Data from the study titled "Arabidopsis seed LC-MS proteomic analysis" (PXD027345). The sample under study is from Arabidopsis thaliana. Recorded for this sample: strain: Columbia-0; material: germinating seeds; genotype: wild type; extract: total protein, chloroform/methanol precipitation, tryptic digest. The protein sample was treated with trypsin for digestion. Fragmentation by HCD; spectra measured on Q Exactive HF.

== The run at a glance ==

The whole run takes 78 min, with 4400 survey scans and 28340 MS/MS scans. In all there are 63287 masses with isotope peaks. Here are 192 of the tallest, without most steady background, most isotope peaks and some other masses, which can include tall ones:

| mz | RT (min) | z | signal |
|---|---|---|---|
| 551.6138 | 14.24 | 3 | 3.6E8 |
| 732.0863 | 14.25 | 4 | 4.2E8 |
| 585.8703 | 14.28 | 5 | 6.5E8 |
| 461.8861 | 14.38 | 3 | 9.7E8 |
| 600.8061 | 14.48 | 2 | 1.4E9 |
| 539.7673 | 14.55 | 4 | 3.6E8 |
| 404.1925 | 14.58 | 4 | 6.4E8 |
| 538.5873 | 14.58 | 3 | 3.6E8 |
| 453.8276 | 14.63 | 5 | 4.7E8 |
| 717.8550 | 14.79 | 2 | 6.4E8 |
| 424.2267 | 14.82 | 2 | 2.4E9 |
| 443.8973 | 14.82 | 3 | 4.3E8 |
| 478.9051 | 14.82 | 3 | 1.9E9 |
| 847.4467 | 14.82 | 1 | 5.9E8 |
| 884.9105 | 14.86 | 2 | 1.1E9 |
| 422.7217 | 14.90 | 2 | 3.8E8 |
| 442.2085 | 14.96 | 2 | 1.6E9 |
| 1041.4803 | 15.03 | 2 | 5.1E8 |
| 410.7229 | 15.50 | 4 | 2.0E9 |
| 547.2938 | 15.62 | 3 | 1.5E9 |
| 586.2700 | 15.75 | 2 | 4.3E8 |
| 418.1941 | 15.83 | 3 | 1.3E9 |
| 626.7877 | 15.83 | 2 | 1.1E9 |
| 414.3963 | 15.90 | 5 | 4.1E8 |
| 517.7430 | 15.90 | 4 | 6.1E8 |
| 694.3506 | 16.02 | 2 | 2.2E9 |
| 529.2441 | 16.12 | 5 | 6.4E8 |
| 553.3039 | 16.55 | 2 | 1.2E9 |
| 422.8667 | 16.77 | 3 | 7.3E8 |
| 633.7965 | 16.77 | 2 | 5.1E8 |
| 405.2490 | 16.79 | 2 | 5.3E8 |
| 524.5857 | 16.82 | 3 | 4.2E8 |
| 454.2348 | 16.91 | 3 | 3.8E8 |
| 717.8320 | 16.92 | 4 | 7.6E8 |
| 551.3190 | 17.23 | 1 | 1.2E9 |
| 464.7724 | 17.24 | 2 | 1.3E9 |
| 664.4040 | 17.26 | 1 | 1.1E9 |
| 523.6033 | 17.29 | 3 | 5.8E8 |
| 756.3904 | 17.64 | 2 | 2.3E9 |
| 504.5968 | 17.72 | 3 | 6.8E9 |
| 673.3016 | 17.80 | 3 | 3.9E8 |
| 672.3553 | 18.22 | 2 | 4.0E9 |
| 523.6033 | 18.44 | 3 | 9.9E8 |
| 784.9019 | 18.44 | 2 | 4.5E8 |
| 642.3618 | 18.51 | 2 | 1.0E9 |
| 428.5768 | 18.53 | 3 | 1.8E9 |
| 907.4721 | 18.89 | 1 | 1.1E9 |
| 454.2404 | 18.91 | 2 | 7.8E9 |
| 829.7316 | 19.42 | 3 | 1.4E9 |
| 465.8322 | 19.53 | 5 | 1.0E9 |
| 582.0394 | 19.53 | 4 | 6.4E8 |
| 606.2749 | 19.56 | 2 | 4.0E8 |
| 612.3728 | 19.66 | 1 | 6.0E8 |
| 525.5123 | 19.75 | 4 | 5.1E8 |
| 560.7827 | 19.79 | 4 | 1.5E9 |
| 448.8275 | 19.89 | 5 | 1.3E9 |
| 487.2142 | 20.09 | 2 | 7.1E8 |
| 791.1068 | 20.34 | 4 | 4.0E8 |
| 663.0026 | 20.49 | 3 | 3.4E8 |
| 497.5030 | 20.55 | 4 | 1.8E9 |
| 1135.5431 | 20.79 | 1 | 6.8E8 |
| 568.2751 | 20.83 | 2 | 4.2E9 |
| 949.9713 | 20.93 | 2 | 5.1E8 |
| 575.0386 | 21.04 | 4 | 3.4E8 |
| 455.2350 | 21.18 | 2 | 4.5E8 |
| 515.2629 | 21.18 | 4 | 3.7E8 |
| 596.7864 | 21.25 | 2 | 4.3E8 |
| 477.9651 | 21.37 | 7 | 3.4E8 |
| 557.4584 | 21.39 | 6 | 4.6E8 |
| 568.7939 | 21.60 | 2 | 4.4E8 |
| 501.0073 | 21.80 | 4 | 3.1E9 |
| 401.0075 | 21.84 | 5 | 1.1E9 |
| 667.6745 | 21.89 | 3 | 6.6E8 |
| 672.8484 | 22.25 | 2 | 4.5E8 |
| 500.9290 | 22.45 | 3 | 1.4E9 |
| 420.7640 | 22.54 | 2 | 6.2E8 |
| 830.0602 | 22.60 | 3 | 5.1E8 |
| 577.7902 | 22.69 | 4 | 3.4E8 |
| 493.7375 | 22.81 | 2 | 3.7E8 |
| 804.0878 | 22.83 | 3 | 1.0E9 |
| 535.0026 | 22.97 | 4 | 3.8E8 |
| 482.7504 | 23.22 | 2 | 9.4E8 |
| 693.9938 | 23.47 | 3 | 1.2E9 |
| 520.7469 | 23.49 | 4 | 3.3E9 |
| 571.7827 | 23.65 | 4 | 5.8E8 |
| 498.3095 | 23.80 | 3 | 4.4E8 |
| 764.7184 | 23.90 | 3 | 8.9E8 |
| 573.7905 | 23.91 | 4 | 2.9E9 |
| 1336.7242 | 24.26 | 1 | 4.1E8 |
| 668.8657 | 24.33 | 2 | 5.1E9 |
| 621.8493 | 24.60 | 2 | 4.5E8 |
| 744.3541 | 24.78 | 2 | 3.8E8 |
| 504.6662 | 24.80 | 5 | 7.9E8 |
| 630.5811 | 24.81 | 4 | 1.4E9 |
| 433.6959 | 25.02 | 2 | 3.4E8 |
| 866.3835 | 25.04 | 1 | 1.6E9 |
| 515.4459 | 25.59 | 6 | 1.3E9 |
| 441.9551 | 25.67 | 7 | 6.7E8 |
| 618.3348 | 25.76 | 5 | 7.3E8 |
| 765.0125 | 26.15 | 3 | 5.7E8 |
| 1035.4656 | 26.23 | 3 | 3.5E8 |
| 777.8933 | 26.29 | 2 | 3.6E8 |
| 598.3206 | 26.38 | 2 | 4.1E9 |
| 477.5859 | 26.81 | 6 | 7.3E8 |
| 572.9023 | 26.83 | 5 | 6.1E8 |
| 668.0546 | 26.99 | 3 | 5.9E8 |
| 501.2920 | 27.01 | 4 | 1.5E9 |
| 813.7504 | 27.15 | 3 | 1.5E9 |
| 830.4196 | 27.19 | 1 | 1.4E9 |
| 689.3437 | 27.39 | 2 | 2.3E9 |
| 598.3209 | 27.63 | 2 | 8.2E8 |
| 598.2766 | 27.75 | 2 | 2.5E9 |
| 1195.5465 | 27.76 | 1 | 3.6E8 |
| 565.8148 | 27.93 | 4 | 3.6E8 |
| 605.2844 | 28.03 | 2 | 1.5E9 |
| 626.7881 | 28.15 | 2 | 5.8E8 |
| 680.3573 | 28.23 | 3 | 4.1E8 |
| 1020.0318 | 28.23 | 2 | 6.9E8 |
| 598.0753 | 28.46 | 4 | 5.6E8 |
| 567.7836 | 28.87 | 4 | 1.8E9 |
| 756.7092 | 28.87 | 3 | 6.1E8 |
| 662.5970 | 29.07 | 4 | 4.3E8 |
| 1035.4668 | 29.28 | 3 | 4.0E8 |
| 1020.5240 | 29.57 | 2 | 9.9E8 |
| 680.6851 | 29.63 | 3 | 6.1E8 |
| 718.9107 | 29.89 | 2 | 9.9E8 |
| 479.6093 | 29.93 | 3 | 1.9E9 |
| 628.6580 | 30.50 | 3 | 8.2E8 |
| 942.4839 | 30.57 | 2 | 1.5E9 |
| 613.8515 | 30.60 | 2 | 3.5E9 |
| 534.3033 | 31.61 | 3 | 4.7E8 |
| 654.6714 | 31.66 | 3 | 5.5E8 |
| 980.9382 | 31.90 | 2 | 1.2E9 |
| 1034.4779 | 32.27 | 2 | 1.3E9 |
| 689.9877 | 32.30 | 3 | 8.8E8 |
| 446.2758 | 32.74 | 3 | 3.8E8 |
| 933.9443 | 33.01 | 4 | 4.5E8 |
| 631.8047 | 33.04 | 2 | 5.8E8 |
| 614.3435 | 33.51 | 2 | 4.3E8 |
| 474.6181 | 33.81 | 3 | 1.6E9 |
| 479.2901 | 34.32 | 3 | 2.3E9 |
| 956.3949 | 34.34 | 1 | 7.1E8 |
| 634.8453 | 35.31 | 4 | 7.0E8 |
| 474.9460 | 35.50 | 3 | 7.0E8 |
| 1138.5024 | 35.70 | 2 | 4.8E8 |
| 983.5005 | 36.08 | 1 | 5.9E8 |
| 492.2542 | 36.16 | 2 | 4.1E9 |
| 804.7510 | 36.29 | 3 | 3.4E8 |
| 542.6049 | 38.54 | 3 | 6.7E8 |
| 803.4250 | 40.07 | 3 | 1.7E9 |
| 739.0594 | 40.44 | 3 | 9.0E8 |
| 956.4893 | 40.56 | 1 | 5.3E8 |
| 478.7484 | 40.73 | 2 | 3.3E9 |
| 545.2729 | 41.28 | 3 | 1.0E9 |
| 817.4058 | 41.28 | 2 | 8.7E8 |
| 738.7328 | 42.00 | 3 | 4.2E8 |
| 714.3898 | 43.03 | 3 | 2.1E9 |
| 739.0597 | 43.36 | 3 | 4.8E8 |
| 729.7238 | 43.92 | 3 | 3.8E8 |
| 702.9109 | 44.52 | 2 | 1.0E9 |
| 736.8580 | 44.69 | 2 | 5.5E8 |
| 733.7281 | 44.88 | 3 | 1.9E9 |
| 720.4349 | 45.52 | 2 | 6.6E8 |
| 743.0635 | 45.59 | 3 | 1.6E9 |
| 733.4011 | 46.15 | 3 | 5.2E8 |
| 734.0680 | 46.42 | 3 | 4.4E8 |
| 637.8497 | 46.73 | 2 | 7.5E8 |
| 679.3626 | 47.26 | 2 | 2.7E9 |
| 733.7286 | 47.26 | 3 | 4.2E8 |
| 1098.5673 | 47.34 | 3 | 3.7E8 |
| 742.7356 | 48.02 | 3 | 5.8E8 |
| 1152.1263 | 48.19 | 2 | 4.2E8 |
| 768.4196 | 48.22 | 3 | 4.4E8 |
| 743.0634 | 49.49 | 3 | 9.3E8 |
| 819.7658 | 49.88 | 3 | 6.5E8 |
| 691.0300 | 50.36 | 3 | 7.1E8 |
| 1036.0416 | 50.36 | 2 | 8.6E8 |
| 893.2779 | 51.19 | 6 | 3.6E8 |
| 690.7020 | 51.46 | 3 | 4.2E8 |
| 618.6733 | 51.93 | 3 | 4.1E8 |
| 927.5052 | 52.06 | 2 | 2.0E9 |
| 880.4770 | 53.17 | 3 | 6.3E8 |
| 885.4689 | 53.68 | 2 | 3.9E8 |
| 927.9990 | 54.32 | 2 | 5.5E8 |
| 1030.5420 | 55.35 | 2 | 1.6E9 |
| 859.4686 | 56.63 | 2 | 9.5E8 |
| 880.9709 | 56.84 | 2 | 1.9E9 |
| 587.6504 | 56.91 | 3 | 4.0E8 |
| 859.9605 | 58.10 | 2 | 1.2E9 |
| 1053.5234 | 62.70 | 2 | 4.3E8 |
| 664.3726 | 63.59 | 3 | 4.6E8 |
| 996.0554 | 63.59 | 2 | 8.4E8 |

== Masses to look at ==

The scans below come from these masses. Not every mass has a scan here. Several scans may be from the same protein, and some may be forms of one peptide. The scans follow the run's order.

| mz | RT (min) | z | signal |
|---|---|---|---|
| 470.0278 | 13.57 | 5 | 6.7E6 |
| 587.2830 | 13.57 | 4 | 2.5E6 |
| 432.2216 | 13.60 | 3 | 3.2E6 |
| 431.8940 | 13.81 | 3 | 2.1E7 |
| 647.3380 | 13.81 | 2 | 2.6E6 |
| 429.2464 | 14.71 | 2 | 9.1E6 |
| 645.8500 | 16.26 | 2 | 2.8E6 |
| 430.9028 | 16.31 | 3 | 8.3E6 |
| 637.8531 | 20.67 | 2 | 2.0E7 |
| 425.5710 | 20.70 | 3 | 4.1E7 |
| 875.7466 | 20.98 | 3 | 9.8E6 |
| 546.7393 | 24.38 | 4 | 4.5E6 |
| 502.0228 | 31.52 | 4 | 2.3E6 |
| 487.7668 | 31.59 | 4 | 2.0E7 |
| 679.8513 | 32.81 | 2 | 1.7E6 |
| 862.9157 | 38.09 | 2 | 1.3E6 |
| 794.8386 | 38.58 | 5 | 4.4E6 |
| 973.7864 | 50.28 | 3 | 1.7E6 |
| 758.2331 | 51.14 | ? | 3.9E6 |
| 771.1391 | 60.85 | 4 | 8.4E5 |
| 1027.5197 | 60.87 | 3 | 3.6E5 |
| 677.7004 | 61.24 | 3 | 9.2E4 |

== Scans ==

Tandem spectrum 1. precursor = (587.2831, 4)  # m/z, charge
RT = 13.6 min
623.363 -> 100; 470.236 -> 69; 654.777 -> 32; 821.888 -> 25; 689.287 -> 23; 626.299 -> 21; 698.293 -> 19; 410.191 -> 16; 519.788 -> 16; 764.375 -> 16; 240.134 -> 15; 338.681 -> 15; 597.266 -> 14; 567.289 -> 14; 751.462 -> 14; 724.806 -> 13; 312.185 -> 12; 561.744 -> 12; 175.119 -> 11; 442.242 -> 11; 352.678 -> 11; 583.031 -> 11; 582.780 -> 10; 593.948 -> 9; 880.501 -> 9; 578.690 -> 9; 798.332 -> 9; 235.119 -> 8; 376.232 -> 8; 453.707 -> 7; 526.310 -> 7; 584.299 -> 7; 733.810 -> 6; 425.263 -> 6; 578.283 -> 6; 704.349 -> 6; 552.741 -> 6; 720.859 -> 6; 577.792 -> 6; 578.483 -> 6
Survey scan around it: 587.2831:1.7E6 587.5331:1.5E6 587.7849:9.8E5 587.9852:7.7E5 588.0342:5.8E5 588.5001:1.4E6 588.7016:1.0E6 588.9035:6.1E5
Peptide call: RSPEPHDSSEADSAEKPTHIR
ID confidence: secure
Source protein: Protein BTR1 (BTR1, Q9LZ82)
Peak assignments: 175.119 (y1) | 235.119 (int. PH) | 312.185 (y5++) | 352.678 (b6++) | 376.232 (y6++) | 410.191 (b7++) | 425.263 (y3) | 442.242 (a4) | 453.707 (b8++) | 470.236 (b4) | 519.788 (y9++) | 526.310 (y4) | 552.741 (b10-H2O++) | 561.744 (b10++) | 567.289 (b5) | 582.780 (precursor-H2O++++) | 583.031 (precursor-NH3++++) | 593.948 (y16+++) | 597.266 (b11++) | 623.363 (y5) | 626.299 (y17+++) | 654.777 (b12++) | 689.287 (b13-H2O++) | 698.293 (b13++) | 704.349 (b6) | 720.859 (y13++) | 724.806 (b14-H2O++) | 733.810 (b14++) | 751.462 (y6) | 764.375 (y14++) | 798.332 (b15++) | 821.888 (y15++) | 880.501 (y7)

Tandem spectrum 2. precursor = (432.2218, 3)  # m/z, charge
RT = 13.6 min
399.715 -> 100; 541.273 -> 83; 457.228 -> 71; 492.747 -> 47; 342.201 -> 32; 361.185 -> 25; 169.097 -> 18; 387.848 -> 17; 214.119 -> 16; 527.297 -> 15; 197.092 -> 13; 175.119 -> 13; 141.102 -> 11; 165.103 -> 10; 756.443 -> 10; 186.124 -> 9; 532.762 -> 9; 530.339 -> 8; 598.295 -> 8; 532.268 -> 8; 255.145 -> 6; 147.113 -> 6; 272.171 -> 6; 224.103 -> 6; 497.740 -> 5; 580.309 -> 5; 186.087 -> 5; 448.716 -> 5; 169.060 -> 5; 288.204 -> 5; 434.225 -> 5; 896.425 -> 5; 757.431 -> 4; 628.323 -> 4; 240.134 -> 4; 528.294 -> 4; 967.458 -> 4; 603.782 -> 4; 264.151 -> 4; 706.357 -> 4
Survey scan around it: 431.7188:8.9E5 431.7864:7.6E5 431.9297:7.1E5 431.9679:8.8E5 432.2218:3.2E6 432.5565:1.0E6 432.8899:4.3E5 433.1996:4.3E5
Peptide call: VNPAN[Deamidated]DRPSAPR
ID confidence: secure
Source protein: Glycine-rich RNA-binding protein 2, mitochondrial (RBG2, Q9SVM8)
Peak assignments: 141.102 (int. PA-CO) | 169.097 (int. PA) | 175.119 (y1) | 186.124 (a2) | 197.092 (b2-NH3) | 214.119 (b2) | 255.145 (y2-NH3) | 264.151 (y5++) | 272.171 (y2) | 342.201 (y6++) | 361.185 (y10+++) | 399.715 (y7++) | 448.716 (y8-NH3++) | 457.228 (y8++) | 492.747 (y9++) | 527.297 (y5) | 532.268 (y10-H2O++) | 532.762 (y10-NH3++) | 541.273 (y10++) | 598.295 (y11++) | 896.425 (y8-NH3) | 967.458 (y9-NH3)

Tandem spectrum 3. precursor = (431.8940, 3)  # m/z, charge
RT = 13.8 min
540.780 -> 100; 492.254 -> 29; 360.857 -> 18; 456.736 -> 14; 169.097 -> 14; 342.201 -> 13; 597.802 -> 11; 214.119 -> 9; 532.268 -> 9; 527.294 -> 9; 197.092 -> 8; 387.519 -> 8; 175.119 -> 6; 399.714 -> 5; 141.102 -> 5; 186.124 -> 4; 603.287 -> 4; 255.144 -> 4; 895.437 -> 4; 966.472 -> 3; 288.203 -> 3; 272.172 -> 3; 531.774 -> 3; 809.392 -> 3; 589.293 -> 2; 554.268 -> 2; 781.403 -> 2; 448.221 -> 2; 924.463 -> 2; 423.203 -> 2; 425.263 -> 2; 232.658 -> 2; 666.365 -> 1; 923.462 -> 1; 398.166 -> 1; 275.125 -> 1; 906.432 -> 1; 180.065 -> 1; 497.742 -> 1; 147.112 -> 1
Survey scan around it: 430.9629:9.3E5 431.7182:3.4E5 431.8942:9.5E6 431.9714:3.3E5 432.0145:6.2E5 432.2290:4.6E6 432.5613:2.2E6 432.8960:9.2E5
Relative to scan 2, the neutral mass is about 0.98 Da lighter. Shared peaks include scan 2's b2, y1, y2, y5, y6++ and y7++. Shifted by that mass, divided by the ion's charge: that scan's y8++ to 456.736, y9++ to 492.254, y10++ to 540.780, y10+++ to 360.857, y11++ to 597.802.
Peptide call: VNPANDRPSAPR
ID confidence: secure
Source protein: Glycine-rich RNA-binding protein 2, mitochondrial (RBG2, Q9SVM8)
Peak assignments: 141.102 (int. PA-CO) | 169.097 (int. PA) | 175.119 (y1) | 186.124 (a2) | 197.092 (b2-NH3) | 214.119 (b2) | 255.144 (y2-NH3) | 272.172 (y2) | 342.201 (y6++) | 360.857 (y10+++) | 398.166 (int. PAND) | 399.714 (y7++) | 448.221 (y8-NH3++) | 456.736 (y8++) | 492.254 (y9++) | 527.294 (y5) | 531.774 (y10-H2O++) | 532.268 (y10-NH3++) | 540.780 (y10++) | 554.268 (int. PANDR) | 589.293 (y11-NH3++) | 597.802 (y11++) | 666.365 (y6-NH3) | 895.437 (y8-NH3) | 966.472 (y9-NH3)

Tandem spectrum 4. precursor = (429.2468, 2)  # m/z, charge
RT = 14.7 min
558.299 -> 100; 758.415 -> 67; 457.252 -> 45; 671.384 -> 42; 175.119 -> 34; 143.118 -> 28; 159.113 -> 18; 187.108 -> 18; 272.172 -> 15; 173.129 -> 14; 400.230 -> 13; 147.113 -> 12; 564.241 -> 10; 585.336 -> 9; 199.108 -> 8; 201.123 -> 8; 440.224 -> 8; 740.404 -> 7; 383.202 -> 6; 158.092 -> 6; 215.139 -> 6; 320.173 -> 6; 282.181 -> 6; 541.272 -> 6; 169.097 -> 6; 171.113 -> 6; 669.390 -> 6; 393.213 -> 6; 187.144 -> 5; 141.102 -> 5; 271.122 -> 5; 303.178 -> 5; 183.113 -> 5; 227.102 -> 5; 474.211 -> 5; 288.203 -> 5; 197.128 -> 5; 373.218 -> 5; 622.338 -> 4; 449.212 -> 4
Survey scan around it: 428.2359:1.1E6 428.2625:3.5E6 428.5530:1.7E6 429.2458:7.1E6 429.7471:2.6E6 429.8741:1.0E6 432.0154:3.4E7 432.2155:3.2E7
Peptide call: VSITGPQR
ID confidence: secure
Source protein: Protein BTR1 (BTR1, Q9LZ82)
Peak assignments: 158.092 (y1-NH3) | 159.113 (a2) | 169.097 (b2-H2O) | 173.129 (int. SI-CO) | 175.119 (y1) | 183.113 (int. SI-H2O) | 187.108 (b2) | 187.144 (int. IT-CO) | 197.128 (int. IT-H2O) | 201.123 (int. SI) | 215.139 (int. IT) | 282.181 (b3-H2O) | 303.178 (y2) | 383.202 (y3-NH3) | 400.230 (y3) | 440.224 (y4-NH3) | 457.252 (y4) | 541.272 (y5-NH3) | 558.299 (y5) | 671.384 (y6) | 740.404 (y7-H2O) | 758.415 (y7)

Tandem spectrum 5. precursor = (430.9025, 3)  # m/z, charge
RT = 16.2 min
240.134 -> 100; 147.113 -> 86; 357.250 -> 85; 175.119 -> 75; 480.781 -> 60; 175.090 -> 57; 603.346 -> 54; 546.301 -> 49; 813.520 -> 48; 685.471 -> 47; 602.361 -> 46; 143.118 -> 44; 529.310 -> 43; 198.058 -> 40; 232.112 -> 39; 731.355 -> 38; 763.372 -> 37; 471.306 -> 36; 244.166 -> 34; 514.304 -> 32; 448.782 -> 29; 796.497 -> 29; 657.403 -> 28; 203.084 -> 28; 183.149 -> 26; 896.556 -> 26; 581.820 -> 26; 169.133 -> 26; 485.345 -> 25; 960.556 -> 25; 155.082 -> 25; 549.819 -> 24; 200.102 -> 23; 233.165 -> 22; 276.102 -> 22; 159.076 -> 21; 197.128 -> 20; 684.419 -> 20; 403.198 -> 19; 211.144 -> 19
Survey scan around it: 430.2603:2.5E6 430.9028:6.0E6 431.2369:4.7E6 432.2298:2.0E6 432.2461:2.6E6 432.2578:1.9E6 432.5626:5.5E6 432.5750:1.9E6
Peptide call: GAAMM[Oxidation]QSLKPIK
ID confidence: secure
Source protein: Oil body-associated protein 2A (OBAP2A, Q941A4)
Peak assignments: 147.113 (y1) | 200.102 (b3) | 357.250 (y3) | 448.782 (y8-CH4SO++) | 480.781 (y8++) | 485.345 (y4) | 514.304 (y9-CH4SO++) | 546.301 (y9++) | 549.819 (y10-CH4SO++) | 581.820 (y10++) | 796.497 (y7-NH3) | 813.520 (y7) | 896.556 (y8-CH4SO) | 960.556 (y8)

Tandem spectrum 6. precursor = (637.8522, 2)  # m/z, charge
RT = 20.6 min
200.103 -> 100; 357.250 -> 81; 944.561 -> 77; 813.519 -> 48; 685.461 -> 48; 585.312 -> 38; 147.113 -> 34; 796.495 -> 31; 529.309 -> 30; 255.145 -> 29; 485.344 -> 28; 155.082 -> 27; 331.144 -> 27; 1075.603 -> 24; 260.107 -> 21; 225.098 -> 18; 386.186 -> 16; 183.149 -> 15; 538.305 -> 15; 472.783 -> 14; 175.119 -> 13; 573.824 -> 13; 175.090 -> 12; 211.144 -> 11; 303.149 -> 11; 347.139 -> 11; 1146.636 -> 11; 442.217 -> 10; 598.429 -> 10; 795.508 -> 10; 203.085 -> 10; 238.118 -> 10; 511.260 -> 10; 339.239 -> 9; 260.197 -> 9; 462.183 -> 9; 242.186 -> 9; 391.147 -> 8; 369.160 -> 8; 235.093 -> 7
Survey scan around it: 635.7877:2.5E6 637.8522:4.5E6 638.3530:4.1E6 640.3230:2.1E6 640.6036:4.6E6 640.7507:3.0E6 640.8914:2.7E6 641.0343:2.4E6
Relative to scan 5, this peptide measures about 16.00 Da lighter. Recurring here: that scan's b3, y1, y3, y4 and y7. Shifted by that mass, divided by the ion's charge: that scan's y8 to 944.561, y8++ to 472.783, y9++ to 538.305, y10++ to 573.824.
Peptide call: GAAMMQSLKPIK
ID confidence: secure
Source protein: Oil body-associated protein 2A (OBAP2A, Q941A4)
Peak assignments: 147.113 (y1) | 175.090 (int. AM-CO) | 183.149 (int. PI-CO) | 200.103 (b3) | 203.085 (int. AM) | 211.144 (int. PI) | 242.186 (y2-H2O) | 260.107 (int. MQ) | 260.197 (y2) | 303.149 (a4) | 331.144 (b4) | 339.239 (y3-H2O) | 347.139 (int. MQS) | 357.250 (y3) | 391.147 (int. MMQ) | 462.183 (b5) | 472.783 (y8++) | 485.344 (y4) | 538.305 (y9++) | 573.824 (y10++) | 598.429 (y5) | 685.461 (y6) | 795.508 (y7-H2O) | 796.495 (y7-NH3) | 813.519 (y7) | 944.561 (y8) | 1075.603 (y9) | 1146.636 (y10)

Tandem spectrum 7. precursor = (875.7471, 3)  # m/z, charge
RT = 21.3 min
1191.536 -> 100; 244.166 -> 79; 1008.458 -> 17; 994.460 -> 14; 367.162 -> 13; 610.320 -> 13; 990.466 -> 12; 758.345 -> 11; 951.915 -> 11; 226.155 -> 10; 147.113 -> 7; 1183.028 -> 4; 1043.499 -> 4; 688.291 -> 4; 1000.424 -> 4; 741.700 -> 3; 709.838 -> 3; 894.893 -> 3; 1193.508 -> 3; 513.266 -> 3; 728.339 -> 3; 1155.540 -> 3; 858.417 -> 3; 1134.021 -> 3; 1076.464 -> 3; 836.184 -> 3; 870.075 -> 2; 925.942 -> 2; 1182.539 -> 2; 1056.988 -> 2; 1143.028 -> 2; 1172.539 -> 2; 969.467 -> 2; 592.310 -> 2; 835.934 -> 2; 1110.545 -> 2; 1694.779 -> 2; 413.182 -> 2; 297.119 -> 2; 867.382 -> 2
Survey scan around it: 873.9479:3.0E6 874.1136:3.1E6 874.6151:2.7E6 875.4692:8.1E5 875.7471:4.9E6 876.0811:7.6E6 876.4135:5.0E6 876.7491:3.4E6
Peptide call: [Acetyl]-ASSDERPGAYPARDGSENLPPGDPK
ID confidence: probable
Source protein: Oil body-associated protein 2A (OBAP2A, Q941A4)
Peak assignments: 147.113 (y1) | 226.155 (y2-H2O) | 244.166 (y2) | 367.162 (int. PPGD) | 513.266 (y5) | 592.310 (y6-H2O) | 610.320 (y6) | 688.291 (b6) | 758.345 (b14++) | 870.075 (precursor-NH3+++) | 894.893 (b17++) | 951.915 (b18++) | 969.467 (y19++) | 1008.458 (b19++) | 1056.988 (b20++) | 1076.464 (b10) | 1110.545 (y11) | 1134.021 (b22++) | 1182.539 (b23-H2O++) | 1183.028 (b23-NH3++) | 1191.536 (b23++)

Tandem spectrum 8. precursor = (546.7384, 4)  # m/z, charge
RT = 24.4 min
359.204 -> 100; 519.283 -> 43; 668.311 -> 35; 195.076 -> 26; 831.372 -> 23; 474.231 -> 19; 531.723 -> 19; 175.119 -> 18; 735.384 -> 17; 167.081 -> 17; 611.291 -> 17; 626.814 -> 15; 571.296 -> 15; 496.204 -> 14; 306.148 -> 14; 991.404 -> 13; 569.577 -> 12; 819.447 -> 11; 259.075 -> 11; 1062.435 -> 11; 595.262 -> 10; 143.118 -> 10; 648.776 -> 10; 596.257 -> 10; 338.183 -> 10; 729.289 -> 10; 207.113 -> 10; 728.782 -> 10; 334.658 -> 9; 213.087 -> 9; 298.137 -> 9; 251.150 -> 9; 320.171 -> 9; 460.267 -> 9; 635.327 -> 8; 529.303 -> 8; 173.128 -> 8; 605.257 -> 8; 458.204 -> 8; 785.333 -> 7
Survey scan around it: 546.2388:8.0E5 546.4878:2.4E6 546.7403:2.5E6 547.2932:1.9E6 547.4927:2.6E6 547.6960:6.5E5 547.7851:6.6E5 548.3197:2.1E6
Peptide call: QM[Oxidation]SLHLC[Carbamidomethyl]SFAC[Carbamidomethyl]YGHDPSR picked at isotope +2
ID confidence: secure
Source protein: Oil body-associated protein 2A (OBAP2A, Q941A4)
Peak assignments: 175.119 (y1) | 213.087 (int. DP) | 251.150 (int. LH) | 259.075 (b2-NH3) | 298.137 (b5-H2O++) | 306.148 (y5++) | 320.171 (int. SLH-H2O) | 334.658 (y6++) | 338.183 (int. SLH) | 359.204 (y3) | 458.204 (b4-H2O) | 474.231 (y4) | 496.204 (y8++) | 531.723 (y9++) | 569.577 (y14+++) | 595.262 (b5-H2O) | 605.257 (y10++) | 611.291 (y5) | 648.776 (y11++) | 668.311 (y6) | 728.782 (y12++) | 729.289 (y12++ iso1) | 785.333 (y13++) | 831.372 (y7) | 991.404 (y8) | 1062.435 (y9)

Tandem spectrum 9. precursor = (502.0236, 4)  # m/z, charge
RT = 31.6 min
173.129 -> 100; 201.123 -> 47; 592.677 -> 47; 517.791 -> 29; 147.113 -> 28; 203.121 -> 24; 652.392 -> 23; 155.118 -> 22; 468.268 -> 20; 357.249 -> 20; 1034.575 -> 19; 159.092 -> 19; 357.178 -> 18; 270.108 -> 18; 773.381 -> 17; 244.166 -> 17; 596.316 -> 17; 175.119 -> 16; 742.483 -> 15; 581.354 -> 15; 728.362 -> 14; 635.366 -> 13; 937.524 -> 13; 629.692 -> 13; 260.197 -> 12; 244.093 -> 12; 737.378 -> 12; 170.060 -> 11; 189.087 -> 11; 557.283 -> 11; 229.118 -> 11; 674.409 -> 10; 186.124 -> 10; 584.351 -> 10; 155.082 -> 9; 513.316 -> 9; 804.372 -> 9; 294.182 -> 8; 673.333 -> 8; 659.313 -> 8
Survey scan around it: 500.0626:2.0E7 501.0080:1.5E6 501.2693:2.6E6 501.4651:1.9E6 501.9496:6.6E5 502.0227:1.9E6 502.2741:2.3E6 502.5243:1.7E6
Peptide call: TVVMDKGAAMMQSLK[Carbamidomethyl]PIK
ID confidence: outside chance
Source protein: Oil body-associated protein 2A (OBAP2A, Q941A4), if the peptide is right
Peak assignments: 147.113 (y1) | 173.129 (a2) | 201.123 (b2) | 260.197 (y2) | 357.249 (y3) | 742.483 (y6)

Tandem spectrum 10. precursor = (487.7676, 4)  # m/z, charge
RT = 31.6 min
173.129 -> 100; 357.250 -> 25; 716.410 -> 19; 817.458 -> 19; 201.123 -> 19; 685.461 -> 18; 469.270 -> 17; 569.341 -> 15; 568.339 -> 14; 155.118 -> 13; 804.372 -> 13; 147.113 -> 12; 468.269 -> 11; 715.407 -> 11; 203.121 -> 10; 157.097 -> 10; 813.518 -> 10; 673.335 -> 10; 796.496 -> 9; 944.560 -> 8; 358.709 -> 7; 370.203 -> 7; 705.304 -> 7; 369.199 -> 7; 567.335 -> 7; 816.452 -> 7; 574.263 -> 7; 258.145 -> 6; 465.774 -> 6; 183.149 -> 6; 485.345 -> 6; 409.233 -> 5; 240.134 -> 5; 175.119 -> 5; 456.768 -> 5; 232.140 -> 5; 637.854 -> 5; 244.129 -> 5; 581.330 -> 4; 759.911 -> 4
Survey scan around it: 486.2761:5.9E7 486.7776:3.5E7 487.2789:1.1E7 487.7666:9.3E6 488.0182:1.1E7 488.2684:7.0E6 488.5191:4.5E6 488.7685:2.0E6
Compared with scan 6, this peptide measures about 673.35 Da heavier. The peaks in common include that scan's y1, y3, y4, y6, y7 and y8.
Peptide call: TVVMDKGAAMMQSLKPIK
ID confidence: secure
Source protein: Oil body-associated protein 2A (OBAP2A, Q941A4)
Peak assignments: 147.113 (y1) | 173.129 (a2) | 201.123 (b2) | 244.129 (int. DK) | 357.250 (y3) | 468.269 (y13+++) | 485.345 (y4) | 637.854 (y12++) | 685.461 (y6) | 796.496 (y7-NH3) | 813.518 (y7) | 944.560 (y8)

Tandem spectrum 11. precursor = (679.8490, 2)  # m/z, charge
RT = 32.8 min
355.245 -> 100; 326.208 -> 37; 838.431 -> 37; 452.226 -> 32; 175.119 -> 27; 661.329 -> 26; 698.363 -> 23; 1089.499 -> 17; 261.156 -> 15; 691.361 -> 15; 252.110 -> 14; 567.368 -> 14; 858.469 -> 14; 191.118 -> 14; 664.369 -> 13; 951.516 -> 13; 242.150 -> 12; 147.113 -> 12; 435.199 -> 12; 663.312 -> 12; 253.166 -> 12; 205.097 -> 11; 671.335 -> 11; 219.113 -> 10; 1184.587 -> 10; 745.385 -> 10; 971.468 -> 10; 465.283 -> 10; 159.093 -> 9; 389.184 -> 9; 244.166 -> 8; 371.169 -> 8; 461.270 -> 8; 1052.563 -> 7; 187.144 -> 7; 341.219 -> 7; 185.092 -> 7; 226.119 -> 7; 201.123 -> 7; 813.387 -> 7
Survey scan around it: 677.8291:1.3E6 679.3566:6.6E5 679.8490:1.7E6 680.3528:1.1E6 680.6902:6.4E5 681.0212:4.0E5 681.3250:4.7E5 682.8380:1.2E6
Peptide call: LRFEDYFVNR
ID confidence: secure
Source protein: Ubiquitin-activating enzyme E1 1 (UBA1, P93028)
Peak assignments: 175.119 (y1) | 253.166 (b2-NH3) | 661.329 (b5) | 671.335 (precursor-NH3++) | 698.363 (y5) | 813.387 (y6) | 971.468 (b7) | 1089.499 (y8) | 1184.587 (b9)

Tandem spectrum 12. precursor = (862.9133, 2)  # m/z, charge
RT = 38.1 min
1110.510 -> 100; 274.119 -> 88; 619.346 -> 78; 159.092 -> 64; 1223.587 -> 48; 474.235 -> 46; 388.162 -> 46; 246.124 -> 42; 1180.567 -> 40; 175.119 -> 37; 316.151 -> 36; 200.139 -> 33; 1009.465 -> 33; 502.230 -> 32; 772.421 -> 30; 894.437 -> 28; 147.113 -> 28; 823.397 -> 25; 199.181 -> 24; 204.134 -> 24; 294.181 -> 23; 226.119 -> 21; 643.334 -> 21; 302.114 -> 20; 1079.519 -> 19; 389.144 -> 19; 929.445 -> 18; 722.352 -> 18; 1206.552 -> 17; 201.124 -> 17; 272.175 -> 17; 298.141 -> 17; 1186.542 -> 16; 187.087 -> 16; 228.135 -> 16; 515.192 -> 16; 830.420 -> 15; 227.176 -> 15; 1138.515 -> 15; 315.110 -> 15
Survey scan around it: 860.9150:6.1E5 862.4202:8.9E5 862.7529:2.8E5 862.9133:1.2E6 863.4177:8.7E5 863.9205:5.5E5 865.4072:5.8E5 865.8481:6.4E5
Peptide call: LSDWITDATC[Carbamidomethyl]TSGIGK
ID confidence: secure
Source protein: Indole-3-acetic acid-amido synthetase GH3.15 (GH3.15, Q8GZ29)
Peak assignments: 147.113 (y1) | 159.092 (immonium W) | 201.124 (b2) | 204.134 (y2) | 228.135 (int. GIG) | 298.141 (b3-H2O) | 316.151 (b3) | 389.144 (int. SDW) | 474.235 (a4) | 502.230 (b4) | 722.352 (y7) | 823.397 (y8) | 894.437 (y9) | 1009.465 (y10) | 1110.510 (y11) | 1223.587 (y12)

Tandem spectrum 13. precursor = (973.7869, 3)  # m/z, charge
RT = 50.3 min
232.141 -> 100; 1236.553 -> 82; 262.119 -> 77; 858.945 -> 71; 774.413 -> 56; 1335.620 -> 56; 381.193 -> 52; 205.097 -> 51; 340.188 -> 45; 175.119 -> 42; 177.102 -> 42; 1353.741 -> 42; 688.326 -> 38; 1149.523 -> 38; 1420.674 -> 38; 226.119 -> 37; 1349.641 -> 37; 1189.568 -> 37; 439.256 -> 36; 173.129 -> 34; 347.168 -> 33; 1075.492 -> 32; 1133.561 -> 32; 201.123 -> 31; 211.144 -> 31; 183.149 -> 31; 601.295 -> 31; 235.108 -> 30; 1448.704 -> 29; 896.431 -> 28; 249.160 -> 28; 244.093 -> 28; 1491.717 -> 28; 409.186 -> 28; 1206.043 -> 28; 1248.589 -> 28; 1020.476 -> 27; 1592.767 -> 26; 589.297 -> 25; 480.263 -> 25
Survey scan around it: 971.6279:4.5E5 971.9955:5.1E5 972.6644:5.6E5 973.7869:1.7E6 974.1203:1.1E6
Peptide call: GFGFVNFNDEGAATAAISEMDGKELN[Deamidated]GR picked at isotope +1
ID confidence: probable
Source protein: Glycine-rich RNA-binding protein 2, mitochondrial (RBG2, Q9SVM8)
Peak assignments: 173.129 (int. IS-CO) | 175.119 (y1) | 177.102 (a2) | 201.123 (int. IS) | 205.097 (b2) | 232.141 (y2) | 262.119 (b3) | 347.168 (y3) | 381.193 (a4) | 409.186 (b4) | 589.297 (y5) | 774.413 (y7) | 896.431 (y18++) | 1020.476 (y9) | 1075.492 (y21++) | 1149.523 (y10) | 1206.043 (y23++) | 1236.553 (y11) | 1349.641 (y12) | 1420.674 (y13) | 1491.717 (y14) | 1592.767 (y15)

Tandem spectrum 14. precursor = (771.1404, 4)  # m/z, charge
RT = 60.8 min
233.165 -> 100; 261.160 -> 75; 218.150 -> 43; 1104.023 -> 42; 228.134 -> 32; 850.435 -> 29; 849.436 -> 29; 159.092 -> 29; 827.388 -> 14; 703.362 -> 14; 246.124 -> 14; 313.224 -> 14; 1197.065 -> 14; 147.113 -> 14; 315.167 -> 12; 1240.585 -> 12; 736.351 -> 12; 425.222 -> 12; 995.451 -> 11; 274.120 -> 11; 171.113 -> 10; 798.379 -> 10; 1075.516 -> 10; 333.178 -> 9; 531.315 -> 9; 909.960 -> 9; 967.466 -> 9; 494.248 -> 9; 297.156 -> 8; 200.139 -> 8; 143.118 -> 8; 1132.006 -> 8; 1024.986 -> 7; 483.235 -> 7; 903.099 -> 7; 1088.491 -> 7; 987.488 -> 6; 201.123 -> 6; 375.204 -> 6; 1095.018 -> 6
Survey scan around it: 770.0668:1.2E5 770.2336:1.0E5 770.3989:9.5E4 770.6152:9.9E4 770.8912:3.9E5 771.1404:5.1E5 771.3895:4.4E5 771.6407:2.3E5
Peptide call: LFIGGLSWGTDDASLRDAFAHFGDVVDAK picked at isotope +1
ID confidence: secure
Source protein: Glycine-rich RNA-binding protein 2, mitochondrial (RBG2, Q9SVM8)
Peak assignments: 143.118 (int. IG-CO) | 147.113 (y1) | 159.092 (immonium W) | 171.113 (int. IG) | 200.139 (y2-H2O) | 201.123 (y2-NH3) | 218.150 (y2) | 228.134 (int. IGG) | 233.165 (a2) | 246.124 (int. SW-CO) | 261.160 (b2) | 274.120 (int. SW) | 315.167 (y3-H2O) | 333.178 (y3) | 375.204 (int. FIGG) | 494.248 (y9++) | 531.315 (y5) | 703.362 (y7) | 736.351 (y21+++) | 798.379 (y22+++) | 827.388 (y23+++) | 850.435 (y8) | 903.099 (y26+++) | 909.960 (y17++) | 967.466 (y18++) | 987.488 (y9) | 1024.986 (y19++) | 1075.516 (y20++) | 1095.018 (y21-H2O++) | 1104.023 (y21++) | 1197.065 (y22++) | 1240.585 (y23++)

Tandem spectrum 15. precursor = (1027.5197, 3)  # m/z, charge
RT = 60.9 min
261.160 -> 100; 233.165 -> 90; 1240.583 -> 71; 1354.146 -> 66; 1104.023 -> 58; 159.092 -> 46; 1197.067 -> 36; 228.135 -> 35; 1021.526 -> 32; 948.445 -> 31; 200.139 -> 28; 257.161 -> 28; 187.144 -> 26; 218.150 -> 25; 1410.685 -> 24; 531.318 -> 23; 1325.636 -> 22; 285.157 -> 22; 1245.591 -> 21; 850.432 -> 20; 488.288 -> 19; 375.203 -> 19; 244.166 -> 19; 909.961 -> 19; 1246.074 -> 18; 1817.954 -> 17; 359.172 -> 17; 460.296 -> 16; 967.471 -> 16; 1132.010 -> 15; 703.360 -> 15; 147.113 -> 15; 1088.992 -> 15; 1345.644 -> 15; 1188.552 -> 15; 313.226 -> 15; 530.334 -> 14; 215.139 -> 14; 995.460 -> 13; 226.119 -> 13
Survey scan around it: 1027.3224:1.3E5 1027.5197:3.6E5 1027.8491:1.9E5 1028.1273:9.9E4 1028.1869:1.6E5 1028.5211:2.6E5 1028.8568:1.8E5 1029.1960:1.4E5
Peptide call: LFIGGLSWGTDDASLRDAFAHFGDVVDAK
ID confidence: probable
Source protein: Glycine-rich RNA-binding protein 2, mitochondrial (RBG2, Q9SVM8)
Peak assignments: 147.113 (y1) | 159.092 (immonium W) | 200.139 (y2-H2O) | 218.150 (y2) | 228.135 (int. IGG) | 233.165 (a2) | 261.160 (b2) | 375.203 (int. FIGG) | 460.296 (a5) | 488.288 (b5) | 531.318 (y5) | 703.360 (y7) | 850.432 (y8) | 909.961 (y17++) | 967.471 (y18++) | 1104.023 (y21++) | 1197.067 (y22++) | 1240.583 (y23++) | 1325.636 (y25++) | 1345.644 (y26-NH3++) | 1354.146 (y26++) | 1410.685 (y27++)

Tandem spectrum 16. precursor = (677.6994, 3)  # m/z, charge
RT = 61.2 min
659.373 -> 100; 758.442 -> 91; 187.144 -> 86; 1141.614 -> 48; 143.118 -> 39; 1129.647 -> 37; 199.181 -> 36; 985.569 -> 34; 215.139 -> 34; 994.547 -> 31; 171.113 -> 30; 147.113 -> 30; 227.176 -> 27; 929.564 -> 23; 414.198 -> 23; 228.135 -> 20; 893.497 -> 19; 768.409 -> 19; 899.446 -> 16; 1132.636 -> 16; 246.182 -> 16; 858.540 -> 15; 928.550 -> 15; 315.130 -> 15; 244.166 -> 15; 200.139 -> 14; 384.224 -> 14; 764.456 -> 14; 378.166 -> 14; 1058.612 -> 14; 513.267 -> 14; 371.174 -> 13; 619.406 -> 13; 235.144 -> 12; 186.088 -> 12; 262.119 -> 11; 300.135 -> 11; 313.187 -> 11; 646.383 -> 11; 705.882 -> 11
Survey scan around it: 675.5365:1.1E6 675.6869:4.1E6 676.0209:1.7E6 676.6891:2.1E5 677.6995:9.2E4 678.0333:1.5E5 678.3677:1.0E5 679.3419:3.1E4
Peptide call: AVLNPMAAMFGGIVGQEVVK
ID confidence: probable
Source protein: Ubiquitin-activating enzyme E1 1 (UBA1, P93028) (or a close relative)
Peak assignments: 143.118 (a2) | 147.113 (y1) | 171.113 (b2) | 228.135 (int. GGI) | 246.182 (y2) | 262.119 (int. FGG) | 300.135 (int. PMA) | 315.130 (int. GQE) | 371.174 (int. PMAA) | 414.198 (int. VGQE) | 659.373 (y6) | 758.442 (y7) | 768.409 (b8) | 899.446 (b9) | 928.550 (y9) | 985.569 (y10) | 1132.636 (y11)

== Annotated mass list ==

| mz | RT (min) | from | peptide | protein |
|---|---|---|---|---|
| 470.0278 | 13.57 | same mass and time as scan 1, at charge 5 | RSPEPHDSSEADSAEKPTHIR | BTR1 |
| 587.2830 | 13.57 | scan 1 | RSPEPHDSSEADSAEKPTHIR | BTR1 |
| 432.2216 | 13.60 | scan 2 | VNPAN[Deamidated]DRPSAPR | RBG2 |
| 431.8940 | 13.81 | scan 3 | VNPANDRPSAPR | RBG2 |
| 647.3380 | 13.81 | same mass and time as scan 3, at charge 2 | VNPANDRPSAPR | RBG2 |
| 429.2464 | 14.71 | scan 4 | VSITGPQR | BTR1 |
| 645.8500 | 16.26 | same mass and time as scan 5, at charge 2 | GAAMM[Oxidation]QSLKPIK | OBAP2A |
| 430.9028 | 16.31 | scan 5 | GAAMM[Oxidation]QSLKPIK | OBAP2A |
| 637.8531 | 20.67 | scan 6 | GAAMMQSLKPIK | OBAP2A |
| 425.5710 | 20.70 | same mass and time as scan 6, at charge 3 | GAAMMQSLKPIK | OBAP2A |
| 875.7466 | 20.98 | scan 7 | [Acetyl]-ASSDERPGAYPARDGSENLPPGDPK | OBAP2A |
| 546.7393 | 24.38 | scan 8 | QM[Oxidation]SLHLC[Carbamidomethyl]SFAC[Carbamidomethyl]YGHDPSR picked at isotope +2 | OBAP2A |
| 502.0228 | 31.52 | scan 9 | TVVMDKGAAMMQSLK[Carbamidomethyl]PIK (only a guess) | OBAP2A, if the peptide is right |
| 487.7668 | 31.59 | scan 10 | TVVMDKGAAMMQSLKPIK | OBAP2A |
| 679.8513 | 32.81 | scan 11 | LRFEDYFVNR | UBA1 |
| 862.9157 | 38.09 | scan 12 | LSDWITDATC[Carbamidomethyl]TSGIGK | GH3.15 |
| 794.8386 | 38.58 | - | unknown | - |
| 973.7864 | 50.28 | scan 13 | GFGFVNFNDEGAATAAISEMDGKELN[Deamidated]GR picked at isotope +1 | RBG2 |
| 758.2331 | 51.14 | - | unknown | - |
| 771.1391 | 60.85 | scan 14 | LFIGGLSWGTDDASLRDAFAHFGDVVDAK picked at isotope +1 | RBG2 |
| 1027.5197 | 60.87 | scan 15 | LFIGGLSWGTDDASLRDAFAHFGDVVDAK | RBG2 |
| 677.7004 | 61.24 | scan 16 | AVLNPMAAMFGGIVGQEVVK | UBA1 (or a close relative) |

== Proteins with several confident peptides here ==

- Scans 1 and 4: 2 peptides of Protein BTR1 (BTR1, Q9LZ82). These scans cover residues 18-38 and 284-291 of its 313 residues.
- Scans 2, 3, 13, 14 and 15: 3 peptides of Glycine-rich RNA-binding protein 2, mitochondrial (RBG2, Q9SVM8). These scans cover residues 37-65, 77-104 and 108-119 of its 158 residues.
- Scans 5, 6, 7, 8 and 10: 4 peptides of Oil body-associated protein 2A (OBAP2A, Q941A4). These scans cover residues 2-26 and 30-65 of its 247 residues. Scan 9 may belong here too.
- Scans 11 and 16: 2 peptides of Ubiquitin-activating enzyme E1 1 (UBA1, P93028). These scans cover residues 418-437 and 737-746 of its 1080 residues. 1 of the peptides could also come from a close relative.